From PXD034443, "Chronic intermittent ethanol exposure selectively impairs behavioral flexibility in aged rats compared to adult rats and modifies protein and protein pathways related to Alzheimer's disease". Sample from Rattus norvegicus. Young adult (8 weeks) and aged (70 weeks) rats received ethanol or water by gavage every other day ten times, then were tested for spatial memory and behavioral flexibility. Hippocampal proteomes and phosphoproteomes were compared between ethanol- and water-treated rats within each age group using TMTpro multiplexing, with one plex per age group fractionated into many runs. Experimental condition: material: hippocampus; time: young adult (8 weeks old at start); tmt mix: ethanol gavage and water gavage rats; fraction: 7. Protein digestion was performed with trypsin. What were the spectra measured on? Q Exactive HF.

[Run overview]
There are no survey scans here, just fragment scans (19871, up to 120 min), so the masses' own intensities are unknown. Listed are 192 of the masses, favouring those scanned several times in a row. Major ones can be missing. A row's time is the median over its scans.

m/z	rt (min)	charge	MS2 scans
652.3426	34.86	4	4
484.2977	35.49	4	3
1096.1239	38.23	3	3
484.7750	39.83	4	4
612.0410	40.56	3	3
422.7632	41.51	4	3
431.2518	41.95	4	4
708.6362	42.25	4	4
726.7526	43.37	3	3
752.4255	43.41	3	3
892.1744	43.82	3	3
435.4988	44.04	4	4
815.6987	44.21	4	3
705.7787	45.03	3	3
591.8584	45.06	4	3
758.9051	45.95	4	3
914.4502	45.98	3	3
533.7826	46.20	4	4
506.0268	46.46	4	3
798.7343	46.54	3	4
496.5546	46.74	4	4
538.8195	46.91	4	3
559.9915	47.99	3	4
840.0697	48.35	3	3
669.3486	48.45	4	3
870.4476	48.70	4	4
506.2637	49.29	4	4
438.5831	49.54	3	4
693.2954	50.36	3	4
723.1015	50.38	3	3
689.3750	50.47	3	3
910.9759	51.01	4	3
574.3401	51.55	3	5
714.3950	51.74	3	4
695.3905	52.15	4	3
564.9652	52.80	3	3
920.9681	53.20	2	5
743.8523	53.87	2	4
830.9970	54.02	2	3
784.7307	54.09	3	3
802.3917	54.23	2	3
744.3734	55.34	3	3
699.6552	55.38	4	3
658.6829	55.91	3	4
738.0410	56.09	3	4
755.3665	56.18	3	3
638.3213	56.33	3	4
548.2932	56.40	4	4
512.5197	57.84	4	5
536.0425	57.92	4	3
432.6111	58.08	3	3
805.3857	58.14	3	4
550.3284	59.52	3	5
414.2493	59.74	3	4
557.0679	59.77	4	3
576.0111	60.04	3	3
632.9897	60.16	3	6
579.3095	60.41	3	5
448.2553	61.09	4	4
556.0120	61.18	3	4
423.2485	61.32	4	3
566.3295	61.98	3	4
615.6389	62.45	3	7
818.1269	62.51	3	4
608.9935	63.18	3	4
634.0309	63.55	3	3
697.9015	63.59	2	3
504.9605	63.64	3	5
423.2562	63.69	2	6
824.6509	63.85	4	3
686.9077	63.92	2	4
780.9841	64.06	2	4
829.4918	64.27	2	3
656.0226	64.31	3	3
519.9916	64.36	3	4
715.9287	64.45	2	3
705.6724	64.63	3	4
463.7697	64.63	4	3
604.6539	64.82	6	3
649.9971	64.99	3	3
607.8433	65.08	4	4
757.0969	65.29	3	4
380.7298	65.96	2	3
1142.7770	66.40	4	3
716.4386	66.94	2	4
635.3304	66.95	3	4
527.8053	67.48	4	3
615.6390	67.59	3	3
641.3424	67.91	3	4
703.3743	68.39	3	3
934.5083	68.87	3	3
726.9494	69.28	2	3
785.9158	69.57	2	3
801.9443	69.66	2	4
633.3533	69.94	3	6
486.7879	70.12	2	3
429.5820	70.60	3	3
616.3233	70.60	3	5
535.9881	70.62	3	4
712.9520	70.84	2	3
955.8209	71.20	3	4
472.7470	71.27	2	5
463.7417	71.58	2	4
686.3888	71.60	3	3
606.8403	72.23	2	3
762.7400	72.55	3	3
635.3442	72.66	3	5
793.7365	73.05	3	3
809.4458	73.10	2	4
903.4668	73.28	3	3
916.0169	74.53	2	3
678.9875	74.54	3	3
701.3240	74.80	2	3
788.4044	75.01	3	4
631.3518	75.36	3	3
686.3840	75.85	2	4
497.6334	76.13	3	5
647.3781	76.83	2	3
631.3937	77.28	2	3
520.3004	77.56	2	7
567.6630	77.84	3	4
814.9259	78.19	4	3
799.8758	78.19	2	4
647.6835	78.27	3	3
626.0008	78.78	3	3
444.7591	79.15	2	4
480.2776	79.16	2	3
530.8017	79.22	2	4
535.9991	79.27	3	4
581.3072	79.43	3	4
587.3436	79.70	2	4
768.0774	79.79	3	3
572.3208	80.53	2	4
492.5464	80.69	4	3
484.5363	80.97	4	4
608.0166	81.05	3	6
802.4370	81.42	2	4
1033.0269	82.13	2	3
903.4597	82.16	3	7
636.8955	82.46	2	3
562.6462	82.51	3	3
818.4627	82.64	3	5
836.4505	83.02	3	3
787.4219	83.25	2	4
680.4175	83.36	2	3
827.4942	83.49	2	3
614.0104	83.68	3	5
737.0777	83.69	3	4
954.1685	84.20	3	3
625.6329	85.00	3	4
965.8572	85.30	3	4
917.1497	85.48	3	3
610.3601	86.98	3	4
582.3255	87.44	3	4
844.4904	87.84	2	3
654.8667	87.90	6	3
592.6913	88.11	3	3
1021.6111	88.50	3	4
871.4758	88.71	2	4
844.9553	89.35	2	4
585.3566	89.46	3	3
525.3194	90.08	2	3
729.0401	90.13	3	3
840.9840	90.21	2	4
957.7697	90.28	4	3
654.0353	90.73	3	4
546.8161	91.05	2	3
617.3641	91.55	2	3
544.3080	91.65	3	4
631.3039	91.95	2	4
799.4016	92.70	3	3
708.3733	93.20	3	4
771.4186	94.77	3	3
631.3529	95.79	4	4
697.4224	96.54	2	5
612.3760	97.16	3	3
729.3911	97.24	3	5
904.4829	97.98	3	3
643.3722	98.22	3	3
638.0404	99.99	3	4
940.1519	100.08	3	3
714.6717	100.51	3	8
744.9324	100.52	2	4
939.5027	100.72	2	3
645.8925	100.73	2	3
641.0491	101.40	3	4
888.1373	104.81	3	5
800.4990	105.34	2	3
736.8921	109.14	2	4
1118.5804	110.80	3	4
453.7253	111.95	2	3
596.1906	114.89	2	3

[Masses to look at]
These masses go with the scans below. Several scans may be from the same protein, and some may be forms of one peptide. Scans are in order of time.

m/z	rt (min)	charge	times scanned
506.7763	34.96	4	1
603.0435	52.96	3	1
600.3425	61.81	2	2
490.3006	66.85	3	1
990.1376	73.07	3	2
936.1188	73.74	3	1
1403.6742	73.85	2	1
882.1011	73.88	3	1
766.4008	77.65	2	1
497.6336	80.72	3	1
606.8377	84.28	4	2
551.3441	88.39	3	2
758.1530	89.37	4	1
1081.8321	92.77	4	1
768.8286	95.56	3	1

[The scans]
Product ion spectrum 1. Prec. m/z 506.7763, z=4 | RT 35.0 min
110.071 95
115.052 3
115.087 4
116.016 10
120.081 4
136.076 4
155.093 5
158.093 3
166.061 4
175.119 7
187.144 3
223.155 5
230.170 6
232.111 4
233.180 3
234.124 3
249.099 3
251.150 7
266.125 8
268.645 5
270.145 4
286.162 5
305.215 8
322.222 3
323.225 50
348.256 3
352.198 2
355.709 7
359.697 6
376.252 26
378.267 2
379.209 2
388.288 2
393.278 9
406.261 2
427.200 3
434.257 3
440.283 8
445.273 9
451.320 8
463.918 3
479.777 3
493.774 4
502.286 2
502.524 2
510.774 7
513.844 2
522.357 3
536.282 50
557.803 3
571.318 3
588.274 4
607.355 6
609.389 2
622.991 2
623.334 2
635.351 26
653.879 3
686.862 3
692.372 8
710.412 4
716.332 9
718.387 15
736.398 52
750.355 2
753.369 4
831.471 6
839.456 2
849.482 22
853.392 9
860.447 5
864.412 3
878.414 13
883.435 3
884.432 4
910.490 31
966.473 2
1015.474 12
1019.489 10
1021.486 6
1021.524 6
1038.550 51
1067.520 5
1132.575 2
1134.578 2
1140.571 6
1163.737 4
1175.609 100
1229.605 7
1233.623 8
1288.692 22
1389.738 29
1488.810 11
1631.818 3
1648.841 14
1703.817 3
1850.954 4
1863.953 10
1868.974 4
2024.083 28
Best match: [TMTpro]-AC[Carbamidomethyl]LISRISC[Carbamidomethyl]ERAGAR (0.50); alternatively [TMTpro]-AC[Carbamidomethyl]LSIRISC[Carbamidomethyl]ERAGAR (0.05)
The order of two neighbouring residues is in doubt.
From: Synaptojanin-2 (Synj2, O55207), if the peptide is right
Fragment ions, assuming the first: 158.093 -> y1-NH3; 175.119 -> y1; 305.215 -> intact tag; 348.256 -> a1; 376.252 -> b1; 502.524 -> prec-NH3++++; 536.282 -> b2; 736.398 -> y13-NH3++; 831.471 -> b5-H2O; 849.482 -> b5; 1175.609 -> y10; 1488.810 -> y13; 1631.818 -> y14-NH3; 1648.841 -> y14; 2024.083 -> prec

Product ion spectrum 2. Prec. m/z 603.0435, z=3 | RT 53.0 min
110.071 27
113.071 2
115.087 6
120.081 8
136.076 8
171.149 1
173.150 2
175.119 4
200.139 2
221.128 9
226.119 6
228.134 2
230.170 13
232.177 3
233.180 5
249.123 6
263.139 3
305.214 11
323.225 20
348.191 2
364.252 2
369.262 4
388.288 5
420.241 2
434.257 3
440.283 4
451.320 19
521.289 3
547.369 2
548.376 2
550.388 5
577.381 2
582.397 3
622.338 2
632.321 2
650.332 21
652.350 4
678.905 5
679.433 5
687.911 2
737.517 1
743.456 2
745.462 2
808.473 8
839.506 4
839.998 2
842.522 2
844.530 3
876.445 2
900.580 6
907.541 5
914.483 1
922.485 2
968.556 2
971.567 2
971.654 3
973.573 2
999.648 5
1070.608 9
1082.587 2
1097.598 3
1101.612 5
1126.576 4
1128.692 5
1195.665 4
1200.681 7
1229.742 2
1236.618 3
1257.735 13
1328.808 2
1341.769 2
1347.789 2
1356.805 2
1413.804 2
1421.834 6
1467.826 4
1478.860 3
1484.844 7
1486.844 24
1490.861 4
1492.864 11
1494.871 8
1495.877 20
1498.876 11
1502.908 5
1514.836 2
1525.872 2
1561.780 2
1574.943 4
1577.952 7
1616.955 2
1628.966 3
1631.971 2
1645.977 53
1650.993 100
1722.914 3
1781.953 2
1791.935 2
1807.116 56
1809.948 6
Best match: [TMTpro]-K[TMTpro]YVEEVK[TMTpro] (0.90)
From: Phosphatidylinositol-3,4,5-trisphosphate-dependent Rac exchange factor 2 (Prex2, A0ABK0L6V7)
Fragment ions: 136.076 -> immonium Y; 305.214 -> intact tag; 369.262 -> b1++; 451.320 -> y1; 550.388 -> y2; 678.905 -> b6++; 679.433 -> y3; 737.517 -> b1; 808.473 -> y4; 900.580 -> b2; 907.541 -> y5; 971.654 -> a3; 999.648 -> b3; 1070.608 -> y6; 1128.692 -> b4; 1229.742 -> a5; 1257.735 -> b5; 1328.808 -> a6; 1356.805 -> b6; 1807.116 -> prec

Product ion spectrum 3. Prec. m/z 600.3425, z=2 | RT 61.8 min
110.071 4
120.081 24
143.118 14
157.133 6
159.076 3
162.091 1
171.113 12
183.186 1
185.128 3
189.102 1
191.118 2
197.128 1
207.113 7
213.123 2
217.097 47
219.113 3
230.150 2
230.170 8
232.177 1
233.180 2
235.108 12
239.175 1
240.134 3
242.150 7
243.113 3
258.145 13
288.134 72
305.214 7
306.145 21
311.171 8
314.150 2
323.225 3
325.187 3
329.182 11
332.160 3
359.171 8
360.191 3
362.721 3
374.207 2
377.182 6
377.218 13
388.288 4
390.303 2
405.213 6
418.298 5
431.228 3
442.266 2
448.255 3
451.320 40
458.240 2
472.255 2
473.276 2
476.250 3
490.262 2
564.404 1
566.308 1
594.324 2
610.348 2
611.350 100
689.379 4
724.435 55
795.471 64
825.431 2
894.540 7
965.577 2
Best match: FSAVALC[Carbamidomethyl]K[TMTpro] (0.99)
From: Ubiquitin carboxyl-terminal hydrolase isozyme L1 (Uchl1, Q00981)
Fragment ions: 120.081 -> immonium F; 143.118 -> internal-AV-CO; 157.133 -> internal-AL-CO; 159.076 -> internal-SA; 171.113 -> internal-AV; 185.128 -> internal-AL; 207.113 -> a2; 217.097 -> b2-H2O; 235.108 -> b2; 240.134 -> internal-SAV-H2O; 242.150 -> internal-AVA; 258.145 -> internal-SAV; 288.134 -> b3-H2O; 305.214 -> intact tag; 306.145 -> b3; 329.182 -> internal-SAVA; 377.218 -> a4; 405.213 -> b4; 448.255 -> a5; 451.320 -> y1; 458.240 -> b5-H2O; 476.250 -> b5; 594.324 -> y2-NH3; 611.350 -> y2; 724.435 -> y3; 795.471 -> y4; 894.540 -> y5; 965.577 -> y6

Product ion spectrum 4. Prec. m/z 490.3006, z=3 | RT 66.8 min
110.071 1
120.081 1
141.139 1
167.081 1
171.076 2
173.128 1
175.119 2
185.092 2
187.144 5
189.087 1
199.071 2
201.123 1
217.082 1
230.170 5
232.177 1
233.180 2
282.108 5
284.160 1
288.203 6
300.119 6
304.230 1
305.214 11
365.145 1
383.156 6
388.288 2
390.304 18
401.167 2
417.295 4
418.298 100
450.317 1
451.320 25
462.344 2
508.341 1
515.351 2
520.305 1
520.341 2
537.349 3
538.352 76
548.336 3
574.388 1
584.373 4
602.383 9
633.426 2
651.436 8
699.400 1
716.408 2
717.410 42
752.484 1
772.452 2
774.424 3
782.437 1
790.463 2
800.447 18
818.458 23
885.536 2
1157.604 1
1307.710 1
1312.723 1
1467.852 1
Best match: [TMTpro]-IPSDTLSK[TMTpro] (0.99)
From: Plexin-A1 (Plxna1, A0A8I6AGW9)
Fragment ions: 167.081 -> internal-PS-H2O; 173.128 -> internal-LS-CO; 185.092 -> internal-PS; 189.087 -> internal-DT-CO; 199.071 -> internal-DT-H2O; 201.123 -> internal-LS; 217.082 -> internal-DT; 282.108 -> internal-PSD-H2O; 300.119 -> internal-PSD; 305.214 -> intact tag; 390.304 -> a1; 401.167 -> internal-PSDT; 418.298 -> b1; 451.320 -> y1; 515.351 -> b2; 520.341 -> y2-H2O; 538.352 -> y2; 574.388 -> a3; 584.373 -> b3-H2O; 602.383 -> b3; 633.426 -> y3-H2O; 651.436 -> y3; 699.400 -> b4-H2O; 717.410 -> b4; 752.484 -> y4; 790.463 -> a5; 800.447 -> b5-H2O; 818.458 -> b5

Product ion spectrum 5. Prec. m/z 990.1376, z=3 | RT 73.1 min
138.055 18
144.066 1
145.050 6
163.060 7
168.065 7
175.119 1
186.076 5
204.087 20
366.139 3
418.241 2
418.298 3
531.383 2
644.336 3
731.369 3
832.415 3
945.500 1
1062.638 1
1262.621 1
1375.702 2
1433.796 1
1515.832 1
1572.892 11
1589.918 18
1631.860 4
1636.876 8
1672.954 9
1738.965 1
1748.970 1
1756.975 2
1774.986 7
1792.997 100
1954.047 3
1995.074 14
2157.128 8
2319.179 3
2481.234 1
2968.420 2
Best match: [TMTpro]-LLN[Glycan:HexNAc2Hex6]LTSPEATAR (0.90)
From: Ectonucleoside triphosphate diphosphohydrolase 2 (Npdc1, A0ABK0LNF4)
Fragment ions: 138.055 -> ox HexNAc fragment; 144.066 -> ox HexNAc fragment; 168.065 -> ox HexNAc-2H2O; 175.119 -> y1; 186.076 -> ox HexNAc-H2O; 204.087 -> ox HexNAc; 366.139 -> ox HexHexNAc; 418.241 -> y4; 418.298 -> b1; 531.383 -> b2; 644.336 -> y6; 731.369 -> y7; 832.415 -> y8; 945.500 -> y9; 1589.918 -> Y0; 1792.997 -> Y1

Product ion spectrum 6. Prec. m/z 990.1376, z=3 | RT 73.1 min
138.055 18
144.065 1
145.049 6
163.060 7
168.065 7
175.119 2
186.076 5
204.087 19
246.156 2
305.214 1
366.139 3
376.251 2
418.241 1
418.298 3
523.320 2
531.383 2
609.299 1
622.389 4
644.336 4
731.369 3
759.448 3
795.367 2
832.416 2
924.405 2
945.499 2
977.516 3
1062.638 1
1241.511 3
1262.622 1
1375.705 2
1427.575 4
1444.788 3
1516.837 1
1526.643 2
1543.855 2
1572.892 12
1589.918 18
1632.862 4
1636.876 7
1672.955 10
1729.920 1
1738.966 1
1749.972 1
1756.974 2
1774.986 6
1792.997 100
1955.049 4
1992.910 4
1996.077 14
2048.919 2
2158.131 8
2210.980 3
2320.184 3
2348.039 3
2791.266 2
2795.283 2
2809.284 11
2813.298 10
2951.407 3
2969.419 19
Best match: [TMTpro]-LLN[Glycan:HexNAc2Hex6]LTSPEATAR (0.90)
From: Ectonucleoside triphosphate diphosphohydrolase 2 (Npdc1, A0ABK0LNF4)
Fragment ions: 138.055 -> ox HexNAc fragment; 144.065 -> ox HexNAc fragment; 168.065 -> ox HexNAc-2H2O; 175.119 -> y1; 186.076 -> ox HexNAc-H2O; 204.087 -> ox HexNAc; 246.156 -> y2; 305.214 -> intact tag; 366.139 -> ox HexHexNAc; 418.241 -> y4; 418.298 -> b1; 531.383 -> b2; 644.336 -> y6; 731.369 -> y7; 832.416 -> y8; 945.499 -> y9; 1589.918 -> Y0; 1792.997 -> Y1; 1996.077 -> Y2; 2158.131 -> Y3; 2320.184 -> Y4

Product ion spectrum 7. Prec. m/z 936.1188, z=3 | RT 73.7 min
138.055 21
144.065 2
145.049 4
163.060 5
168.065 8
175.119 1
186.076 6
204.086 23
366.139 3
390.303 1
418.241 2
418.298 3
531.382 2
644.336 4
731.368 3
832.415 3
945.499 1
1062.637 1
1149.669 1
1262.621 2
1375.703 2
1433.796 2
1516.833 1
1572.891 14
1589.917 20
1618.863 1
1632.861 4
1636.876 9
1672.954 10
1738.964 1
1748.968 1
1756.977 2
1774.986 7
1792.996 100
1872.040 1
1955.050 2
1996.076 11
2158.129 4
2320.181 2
Best match: [TMTpro]-LLN[Glycan:HexNAc2Hex5]LTSPEATAR (0.90)
From: Ectonucleoside triphosphate diphosphohydrolase 2 (Npdc1, A0ABK0LNF4)
Fragment ions: 138.055 -> ox HexNAc fragment; 144.065 -> ox HexNAc fragment; 168.065 -> ox HexNAc-2H2O; 175.119 -> y1; 186.076 -> ox HexNAc-H2O; 204.086 -> ox HexNAc; 366.139 -> ox HexHexNAc; 390.303 -> a1; 418.241 -> y4; 418.298 -> b1; 531.382 -> b2; 644.336 -> y6; 731.368 -> y7; 832.415 -> y8; 945.499 -> y9; 1589.917 -> Y0; 1792.996 -> Y1; 1996.076 -> Y2; 2158.129 -> Y3; 2320.181 -> Y4

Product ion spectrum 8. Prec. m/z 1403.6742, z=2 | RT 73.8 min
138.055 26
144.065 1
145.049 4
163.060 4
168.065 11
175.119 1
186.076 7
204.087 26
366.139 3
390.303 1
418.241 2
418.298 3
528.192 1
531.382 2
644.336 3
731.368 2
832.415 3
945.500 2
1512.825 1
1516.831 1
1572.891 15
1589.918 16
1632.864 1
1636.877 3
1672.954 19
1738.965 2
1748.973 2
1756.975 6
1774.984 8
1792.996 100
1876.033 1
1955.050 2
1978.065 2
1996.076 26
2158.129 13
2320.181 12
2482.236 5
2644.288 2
Best match: [TMTpro]-LLN[Glycan:HexNAc2Hex5]LTSPEATAR (0.90)
From: Ectonucleoside triphosphate diphosphohydrolase 2 (Npdc1, A0ABK0LNF4)
Fragment ions: 138.055 -> ox HexNAc fragment; 144.065 -> ox HexNAc fragment; 168.065 -> ox HexNAc-2H2O; 175.119 -> y1; 186.076 -> ox HexNAc-H2O; 204.087 -> ox HexNAc; 366.139 -> ox HexHexNAc; 390.303 -> a1; 418.241 -> y4; 418.298 -> b1; 528.192 -> ox Hex2HexNAc; 531.382 -> b2; 644.336 -> y6; 731.368 -> y7; 832.415 -> y8; 945.500 -> y9; 1589.918 -> Y0; 1792.996 -> Y1; 1996.076 -> Y2; 2158.129 -> Y3; 2320.181 -> Y4; 2482.236 -> Y5

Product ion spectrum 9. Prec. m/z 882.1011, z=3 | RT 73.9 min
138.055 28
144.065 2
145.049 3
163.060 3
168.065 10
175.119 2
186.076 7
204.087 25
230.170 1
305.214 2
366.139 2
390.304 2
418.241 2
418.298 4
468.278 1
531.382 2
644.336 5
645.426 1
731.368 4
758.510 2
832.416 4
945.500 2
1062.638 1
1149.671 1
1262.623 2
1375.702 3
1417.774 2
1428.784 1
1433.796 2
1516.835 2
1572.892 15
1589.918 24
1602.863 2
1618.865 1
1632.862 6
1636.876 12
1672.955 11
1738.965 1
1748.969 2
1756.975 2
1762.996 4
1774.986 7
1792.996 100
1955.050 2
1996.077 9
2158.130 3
Best match: [TMTpro]-LLN[Glycan:HexNAc2Hex4]LTSPEATAR (0.90)
From: Ectonucleoside triphosphate diphosphohydrolase 2 (Npdc1, A0ABK0LNF4)
Fragment ions: 138.055 -> ox HexNAc fragment; 144.065 -> ox HexNAc fragment; 168.065 -> ox HexNAc-2H2O; 175.119 -> y1; 186.076 -> ox HexNAc-H2O; 204.087 -> ox HexNAc; 305.214 -> intact tag; 366.139 -> ox HexHexNAc; 390.304 -> a1; 418.241 -> y4; 418.298 -> b1; 531.382 -> b2; 644.336 -> y6; 645.426 -> b3; 731.368 -> y7; 758.510 -> b4; 832.416 -> y8; 945.500 -> y9; 1589.918 -> Y0; 1792.996 -> Y1; 1996.077 -> Y2; 2158.130 -> Y3

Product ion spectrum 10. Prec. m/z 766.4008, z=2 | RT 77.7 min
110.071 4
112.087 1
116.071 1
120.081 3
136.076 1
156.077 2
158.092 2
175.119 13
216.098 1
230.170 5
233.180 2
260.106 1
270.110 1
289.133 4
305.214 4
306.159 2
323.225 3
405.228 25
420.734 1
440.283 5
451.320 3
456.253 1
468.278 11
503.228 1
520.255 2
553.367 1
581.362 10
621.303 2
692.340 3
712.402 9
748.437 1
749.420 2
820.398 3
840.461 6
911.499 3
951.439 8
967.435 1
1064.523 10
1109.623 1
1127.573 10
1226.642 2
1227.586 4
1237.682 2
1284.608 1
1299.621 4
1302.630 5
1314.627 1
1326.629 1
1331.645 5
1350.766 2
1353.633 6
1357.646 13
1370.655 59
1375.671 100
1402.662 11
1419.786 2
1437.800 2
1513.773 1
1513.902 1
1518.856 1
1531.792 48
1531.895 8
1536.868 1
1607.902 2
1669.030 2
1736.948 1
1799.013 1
Best match: [TMTpro]-YIMQATDVMR (0.99)
From: Phosphatidylinositol-3,4,5-trisphosphate-dependent Rac exchange factor 2 (Prex2, A0ABK0L6V7)
Fragment ions: 112.087 -> immonium R-NH3; 136.076 -> immonium Y; 158.092 -> y1-NH3; 175.119 -> y1; 289.133 -> y2-NH3; 305.214 -> intact tag; 306.159 -> y2; 405.228 -> y3; 440.283 -> a1; 468.278 -> b1; 503.228 -> y4-NH3; 520.255 -> y4; 553.367 -> a2; 581.362 -> b2; 621.303 -> y5; 692.340 -> y6; 712.402 -> b3; 820.398 -> y7; 840.461 -> b4; 911.499 -> b5; 951.439 -> y8; 1064.523 -> y9; 1127.573 -> b7; 1226.642 -> b8; 1531.792 -> prec

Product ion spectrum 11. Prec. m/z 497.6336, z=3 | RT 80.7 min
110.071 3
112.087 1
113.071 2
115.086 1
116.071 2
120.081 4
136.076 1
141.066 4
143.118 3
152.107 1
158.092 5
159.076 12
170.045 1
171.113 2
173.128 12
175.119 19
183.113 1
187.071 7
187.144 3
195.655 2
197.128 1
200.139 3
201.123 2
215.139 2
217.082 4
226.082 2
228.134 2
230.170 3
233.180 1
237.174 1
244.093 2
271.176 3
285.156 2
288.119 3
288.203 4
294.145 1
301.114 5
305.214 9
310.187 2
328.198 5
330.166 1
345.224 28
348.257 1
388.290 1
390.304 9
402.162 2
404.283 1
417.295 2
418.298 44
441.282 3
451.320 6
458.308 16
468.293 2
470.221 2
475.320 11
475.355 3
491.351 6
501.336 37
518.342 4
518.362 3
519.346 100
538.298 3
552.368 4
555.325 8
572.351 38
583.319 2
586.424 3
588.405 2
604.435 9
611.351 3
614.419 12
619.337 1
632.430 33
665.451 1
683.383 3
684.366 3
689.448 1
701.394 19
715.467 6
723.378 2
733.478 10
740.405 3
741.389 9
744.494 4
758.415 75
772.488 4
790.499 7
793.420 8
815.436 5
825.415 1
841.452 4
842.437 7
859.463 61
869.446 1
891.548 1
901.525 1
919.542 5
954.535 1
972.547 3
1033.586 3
Best match: [TMTpro]-LTITGENLGLR (0.99)
From: Plexin-A1 (Plxna1, A0A8I6AGW9)
Fragment ions: 112.087 -> immonium R-NH3; 141.066 -> internal-TG-H2O; 143.118 -> internal-LG-CO; 158.092 -> y1-NH3; 159.076 -> internal-TG; 171.113 -> internal-LG; 175.119 -> y1; 187.071 -> internal-GE; 187.144 -> internal-TI-CO; 197.128 -> internal-TI-H2O; 200.139 -> internal-NL-CO; 215.139 -> internal-TI; 226.082 -> internal-EN-H2O; 228.134 -> internal-NL; 244.093 -> internal-EN; 271.176 -> y2-NH3; 285.156 -> internal-NLG; 288.119 -> internal-TGE; 288.203 -> y2; 301.114 -> internal-GEN; 305.214 -> intact tag; 328.198 -> y3-NH3; 345.224 -> y3; 390.304 -> a1; 402.162 -> internal-TGEN; 418.298 -> b1; 441.282 -> y4-NH3; 458.308 -> y4; 491.351 -> a2; 501.336 -> b2-H2O; 519.346 -> b2; 555.325 -> y5-NH3; 572.351 -> y5; 604.435 -> a3; 614.419 -> b3-H2O; 632.430 -> b3; 683.383 -> y6-H2O; 684.366 -> y6-NH3; 701.394 -> y6; 715.467 -> b4-H2O; 733.478 -> b4; 740.405 -> y7-H2O; 741.389 -> y7-NH3; 758.415 -> y7; 772.488 -> b5-H2O; 790.499 -> b5; 841.452 -> y8-H2O; 842.437 -> y8-NH3; 859.463 -> y8; 891.548 -> a6; 901.525 -> b6-H2O; 919.542 -> b6; 954.535 -> y9-H2O; 972.547 -> y9; 1033.586 -> b7

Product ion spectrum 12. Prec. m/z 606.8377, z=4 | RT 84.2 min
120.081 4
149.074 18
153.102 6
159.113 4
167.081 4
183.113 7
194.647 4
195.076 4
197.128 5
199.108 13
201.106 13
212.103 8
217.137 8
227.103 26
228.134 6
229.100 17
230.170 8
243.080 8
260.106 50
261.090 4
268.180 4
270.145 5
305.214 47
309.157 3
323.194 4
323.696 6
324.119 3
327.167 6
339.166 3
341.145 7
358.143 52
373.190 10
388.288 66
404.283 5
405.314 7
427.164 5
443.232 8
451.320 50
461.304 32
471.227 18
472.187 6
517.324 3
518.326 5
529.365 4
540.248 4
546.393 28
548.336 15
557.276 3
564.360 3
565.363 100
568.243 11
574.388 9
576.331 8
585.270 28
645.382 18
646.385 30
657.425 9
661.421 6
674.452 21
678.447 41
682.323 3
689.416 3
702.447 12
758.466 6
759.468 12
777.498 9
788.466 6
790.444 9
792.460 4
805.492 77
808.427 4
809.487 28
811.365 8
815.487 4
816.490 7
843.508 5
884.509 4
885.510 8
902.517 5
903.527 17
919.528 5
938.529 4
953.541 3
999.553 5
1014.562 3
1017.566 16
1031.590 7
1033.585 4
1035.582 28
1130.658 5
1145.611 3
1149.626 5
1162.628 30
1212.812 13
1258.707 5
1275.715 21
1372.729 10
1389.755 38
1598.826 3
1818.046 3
Best match: MQLK[TMTpro]PMEINPEMLNK[TMTpro] (0.99)
From: Ubiquitin carboxyl-terminal hydrolase isozyme L1 (Uchl1, Q00981)
Fragment ions: 199.108 -> internal-PE-CO; 201.106 -> internal-PM-CO; 212.103 -> internal-NP; 227.103 -> internal-PE; 228.134 -> internal-IN; 229.100 -> internal-PM; 243.080 -> b2-NH3; 260.106 -> b2; 261.090 -> internal-ME; 305.214 -> intact tag; 341.145 -> internal-NPE; 358.143 -> internal-PME; 373.190 -> b3; 451.320 -> y1; 471.227 -> internal-PMEI; 472.187 -> internal-NPEM; 546.393 -> internal-LK[TMTpro]; 548.336 -> y2-NH3; 565.363 -> y2; 585.270 -> internal-PMEIN; 661.421 -> y3-NH3; 674.452 -> internal-QLK[TMTpro]; 678.447 -> y3; 682.323 -> internal-PMEINP; 777.498 -> a4; 788.466 -> b4-NH3; 790.444 -> internal-K[TMTpro]PME; 792.460 -> y4-NH3; 805.492 -> b4; 808.427 -> b11++; 809.487 -> y4; 885.510 -> b5-NH3; 938.529 -> y5; 1017.566 -> y6-H2O; 1033.585 -> b6; 1035.582 -> y6; 1145.611 -> b7-NH3; 1149.626 -> y7; 1162.628 -> b7; 1275.715 -> b8; 1372.729 -> b9-NH3; 1389.755 -> b9; 1598.826 -> b11-NH3

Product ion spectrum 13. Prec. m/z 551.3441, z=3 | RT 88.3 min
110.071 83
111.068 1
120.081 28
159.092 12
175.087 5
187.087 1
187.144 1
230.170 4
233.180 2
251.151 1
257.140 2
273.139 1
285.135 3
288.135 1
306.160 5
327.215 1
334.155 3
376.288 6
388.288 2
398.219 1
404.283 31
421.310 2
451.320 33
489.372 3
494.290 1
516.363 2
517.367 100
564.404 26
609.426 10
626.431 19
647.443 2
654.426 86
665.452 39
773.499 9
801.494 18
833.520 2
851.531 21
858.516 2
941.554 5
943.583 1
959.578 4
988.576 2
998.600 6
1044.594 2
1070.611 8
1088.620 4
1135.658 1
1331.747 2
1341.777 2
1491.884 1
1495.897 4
Best match: [TMTpro]-VLHFWTLK[TMTpro] (0.99)
From: Kalirin (Kalrn, P97924)
Fragment ions: 110.071 -> immonium H; 120.081 -> immonium F; 159.092 -> immonium W; 251.151 -> internal-LH; 257.140 -> internal-HF-CO; 285.135 -> internal-HF; 288.135 -> internal-WT; 306.160 -> internal-FW-CO; 334.155 -> internal-FW; 376.288 -> a1; 398.219 -> internal-LHF; 404.283 -> b1; 451.320 -> y1; 489.372 -> a2; 494.290 -> b5++; 517.367 -> b2; 564.404 -> y2; 626.431 -> a3; 647.443 -> y3-H2O; 654.426 -> b3; 665.452 -> y3; 773.499 -> a4; 801.494 -> b4; 833.520 -> y4-H2O; 851.531 -> y4; 998.600 -> y5; 1070.611 -> b6-H2O; 1088.620 -> b6; 1135.658 -> y6

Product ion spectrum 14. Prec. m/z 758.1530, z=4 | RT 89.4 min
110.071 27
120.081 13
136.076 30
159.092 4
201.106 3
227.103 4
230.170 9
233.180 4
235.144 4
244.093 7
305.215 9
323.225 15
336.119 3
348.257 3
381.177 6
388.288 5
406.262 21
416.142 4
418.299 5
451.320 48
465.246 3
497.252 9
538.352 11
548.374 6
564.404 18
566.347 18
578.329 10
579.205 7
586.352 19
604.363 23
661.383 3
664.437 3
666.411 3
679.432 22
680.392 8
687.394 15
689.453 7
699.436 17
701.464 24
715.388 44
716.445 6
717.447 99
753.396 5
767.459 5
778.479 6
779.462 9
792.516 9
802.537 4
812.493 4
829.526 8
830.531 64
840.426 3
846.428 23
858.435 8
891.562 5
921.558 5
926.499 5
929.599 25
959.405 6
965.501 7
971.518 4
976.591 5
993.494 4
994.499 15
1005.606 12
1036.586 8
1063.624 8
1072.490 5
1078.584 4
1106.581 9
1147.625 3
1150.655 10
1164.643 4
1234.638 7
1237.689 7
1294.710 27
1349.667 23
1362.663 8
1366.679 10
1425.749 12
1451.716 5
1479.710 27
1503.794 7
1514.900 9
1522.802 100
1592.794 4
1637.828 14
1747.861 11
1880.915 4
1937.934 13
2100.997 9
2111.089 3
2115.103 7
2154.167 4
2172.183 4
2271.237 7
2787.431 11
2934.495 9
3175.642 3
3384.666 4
Best match: [TMTpro]-TPTLIVYGDQDPMGSSSFQHLK[TMTpro] (0.99)
From: Putative protein-lysine deacylase ABHD14B (Abhd14b, Q6DGG1)
Fragment ions: 110.071 -> immonium H; 120.081 -> immonium F; 136.076 -> immonium Y; 244.093 -> internal-DQ; 305.215 -> intact tag; 336.119 -> internal-YGD; 406.262 -> b1; 416.142 -> internal-GDQD; 451.320 -> y1; 564.404 -> y2; 586.352 -> b3-H2O; 604.363 -> b3; 689.453 -> a4; 699.436 -> b4-H2O; 701.464 -> y3; 717.447 -> b4; 753.396 -> y11-NH3++; 802.537 -> a5; 812.493 -> y4-NH3; 829.526 -> y4; 830.531 -> b5; 929.599 -> b6; 976.591 -> y5; 1063.624 -> y6; 1150.655 -> y7; 1237.689 -> y8; 1294.710 -> y9; 1425.749 -> y10; 1522.802 -> y11; 1637.828 -> y12; 1880.915 -> y14; 1937.934 -> y15; 2100.997 -> y16

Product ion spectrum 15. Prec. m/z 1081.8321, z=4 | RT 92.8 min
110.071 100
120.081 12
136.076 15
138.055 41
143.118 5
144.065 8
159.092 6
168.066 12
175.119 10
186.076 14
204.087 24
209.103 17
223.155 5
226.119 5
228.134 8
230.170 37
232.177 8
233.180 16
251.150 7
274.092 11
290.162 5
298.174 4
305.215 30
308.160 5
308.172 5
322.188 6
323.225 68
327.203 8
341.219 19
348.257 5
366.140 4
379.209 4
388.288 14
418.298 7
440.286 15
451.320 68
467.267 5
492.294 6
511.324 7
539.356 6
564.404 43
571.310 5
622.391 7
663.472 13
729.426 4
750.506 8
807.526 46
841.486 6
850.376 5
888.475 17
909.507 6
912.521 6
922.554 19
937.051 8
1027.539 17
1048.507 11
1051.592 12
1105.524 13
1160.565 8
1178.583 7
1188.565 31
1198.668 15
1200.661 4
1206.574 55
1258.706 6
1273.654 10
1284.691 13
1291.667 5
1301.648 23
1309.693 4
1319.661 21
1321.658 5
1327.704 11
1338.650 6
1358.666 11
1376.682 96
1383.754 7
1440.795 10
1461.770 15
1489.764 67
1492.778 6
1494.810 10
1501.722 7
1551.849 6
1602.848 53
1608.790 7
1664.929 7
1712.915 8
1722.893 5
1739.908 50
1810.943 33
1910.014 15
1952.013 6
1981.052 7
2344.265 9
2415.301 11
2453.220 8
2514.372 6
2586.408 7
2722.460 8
Best match: [TMTpro]-QTIGN[Ammonia-loss]SC[Carbamidomethyl]GTIGLIHAVANNQDK[TMTpro]LEFEDGSVLK[TMTpro] (0.40); alternatively [TMTpro]-Q[Ammonia-loss]TIGNSC[Carbamidomethyl]GTIGLIHAVANNQDK[TMTpro]LEFEDGSVLK[TMTpro] (0.30)
The site of the modification is ambiguous.
From: Ubiquitin carboxyl-terminal hydrolase isozyme L1 (Uchl1, Q00981), if the peptide is right
Fragment ions, assuming the first: 110.071 -> immonium H; 120.081 -> immonium F; 209.103 -> internal-HA; 223.155 -> internal-IH-CO; 251.150 -> internal-IH; 305.215 -> intact tag; 308.172 -> internal-HAV; 322.188 -> internal-IHA; 379.209 -> internal-HAVA; 451.320 -> y1; 564.404 -> y2; 663.472 -> y3; 750.506 -> y4; 807.526 -> y5; 888.475 -> b6; 922.554 -> y6; 937.051 -> y11++; 1048.507 -> b7; 1051.592 -> y7; 1105.524 -> b8; 1178.583 -> a9; 1188.565 -> b9-H2O; 1198.668 -> y8; 1206.574 -> b9; 1284.691 -> y18-NH3++; 1291.667 -> a10; 1301.648 -> b10-H2O; 1309.693 -> y9-H2O; 1319.661 -> b10; 1327.704 -> y9; 1358.666 -> b11-H2O; 1376.682 -> b11; 1440.795 -> y10; 1461.770 -> a12; 1489.764 -> b12; 1494.810 -> y22-NH3++; 1602.848 -> b13; 1722.893 -> b14-NH3; 1739.908 -> b14; 1810.943 -> b15; 1910.014 -> b16; 1981.052 -> b17; 2344.265 -> y15; 2415.301 -> y16; 2514.372 -> y17; 2722.460 -> y19

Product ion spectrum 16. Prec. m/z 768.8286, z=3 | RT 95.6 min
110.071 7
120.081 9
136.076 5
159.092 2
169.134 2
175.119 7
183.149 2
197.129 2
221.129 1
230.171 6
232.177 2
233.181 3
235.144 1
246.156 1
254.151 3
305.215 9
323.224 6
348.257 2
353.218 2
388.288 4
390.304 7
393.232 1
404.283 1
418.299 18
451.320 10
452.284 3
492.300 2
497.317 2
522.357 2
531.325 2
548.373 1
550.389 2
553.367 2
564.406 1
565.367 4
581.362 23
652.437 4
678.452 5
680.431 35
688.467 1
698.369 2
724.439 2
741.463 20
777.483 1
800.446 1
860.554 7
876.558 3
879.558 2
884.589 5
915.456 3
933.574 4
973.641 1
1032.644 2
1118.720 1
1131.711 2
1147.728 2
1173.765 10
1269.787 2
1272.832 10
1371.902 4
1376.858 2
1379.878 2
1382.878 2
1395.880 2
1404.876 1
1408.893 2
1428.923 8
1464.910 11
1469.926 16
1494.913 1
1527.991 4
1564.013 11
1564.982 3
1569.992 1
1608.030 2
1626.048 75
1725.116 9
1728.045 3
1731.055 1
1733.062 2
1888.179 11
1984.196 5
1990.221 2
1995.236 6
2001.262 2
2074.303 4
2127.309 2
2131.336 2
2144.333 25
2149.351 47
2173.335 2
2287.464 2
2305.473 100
Best match: [TMTpro]-IYVPVGVVK[TMTpro]PITLAAR (0.99)
From: Plexin-A1 (Plxna1, A0A8I6AGW9)
Fragment ions: 136.076 -> immonium Y; 175.119 -> y1; 246.156 -> y2; 254.151 -> internal-PVG; 305.215 -> intact tag; 353.218 -> internal-VPVG; 390.304 -> a1; 418.299 -> b1; 452.284 -> internal-PVGVV; 531.325 -> y5; 553.367 -> a2; 581.362 -> b2; 652.437 -> a3; 680.431 -> b3; 688.467 -> internal-GVVK[TMTpro]; 724.439 -> y7-NH3; 741.463 -> y7; 777.483 -> b4; 876.558 -> b5; 884.589 -> internal-PVGVVK[TMTpro]; 933.574 -> b6; 1032.644 -> b7; 1131.711 -> b8; 1173.765 -> y8; 1272.832 -> y9; 1371.902 -> y10; 1428.923 -> y11; 1527.991 -> y12; 1564.013 -> b9; 1608.030 -> y13-NH3

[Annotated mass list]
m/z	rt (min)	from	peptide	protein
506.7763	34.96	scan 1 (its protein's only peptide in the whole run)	[TMTpro]-AC[Carbamidomethyl]LISRISC[Carbamidomethyl]ERAGAR (uncertain)	Synj2, if the peptide is right (rests on one peptide)
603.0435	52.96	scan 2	[TMTpro]-K[TMTpro]YVEEVK[TMTpro]	Prex2
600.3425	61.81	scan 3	FSAVALC[Carbamidomethyl]K[TMTpro]	Uchl1
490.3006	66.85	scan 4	[TMTpro]-IPSDTLSK[TMTpro]	Plxna1
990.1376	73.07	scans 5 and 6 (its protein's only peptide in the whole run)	[TMTpro]-LLN[Glycan:HexNAc2Hex6]LTSPEATAR	Npdc1 (rests on one peptide)
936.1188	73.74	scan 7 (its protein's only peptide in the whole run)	[TMTpro]-LLN[Glycan:HexNAc2Hex5]LTSPEATAR	Npdc1 (rests on one peptide)
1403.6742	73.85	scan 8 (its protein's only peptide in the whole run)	[TMTpro]-LLN[Glycan:HexNAc2Hex5]LTSPEATAR	Npdc1 (rests on one peptide)
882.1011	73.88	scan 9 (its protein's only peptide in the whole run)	[TMTpro]-LLN[Glycan:HexNAc2Hex4]LTSPEATAR	Npdc1 (rests on one peptide)
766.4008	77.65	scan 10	[TMTpro]-YIMQATDVMR	Prex2
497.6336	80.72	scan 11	[TMTpro]-LTITGENLGLR	Plxna1
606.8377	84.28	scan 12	MQLK[TMTpro]PMEINPEMLNK[TMTpro]	Uchl1
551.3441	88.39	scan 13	[TMTpro]-VLHFWTLK[TMTpro]	Kalrn
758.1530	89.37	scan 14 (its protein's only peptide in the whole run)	[TMTpro]-TPTLIVYGDQDPMGSSSFQHLK[TMTpro]	Abhd14b (rests on one peptide)
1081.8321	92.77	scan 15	[TMTpro]-QTIGN[Ammonia-loss]SC[Carbamidomethyl]GTIGLIHAVANNQDK[TMTpro]LEFEDGSVLK[TMTpro] (only a guess)	Uchl1, if the peptide is right
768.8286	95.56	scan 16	[TMTpro]-IYVPVGVVK[TMTpro]PITLAAR	Plxna1

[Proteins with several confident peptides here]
- Scans 2 and 10: 2 peptides of Phosphatidylinositol-3,4,5-trisphosphate-dependent Rac exchange factor 2 (Prex2, A0ABK0L6V7). These scans cover residues 1230-1236 and 1550-1559 of its 1598 residues.
- Scans 3 and 12: 2 peptides of Ubiquitin carboxyl-terminal hydrolase isozyme L1 (Uchl1, Q00981). These scans cover residues 1-15 and 214-221 of its 223 residues. Scan 15 may belong here too.
- Scans 4, 11 and 16: 3 peptides of Plexin-A1 (Plxna1, A0A8I6AGW9). These scans cover residues 330-337, 814-829 and 981-991 of its 1995 residues.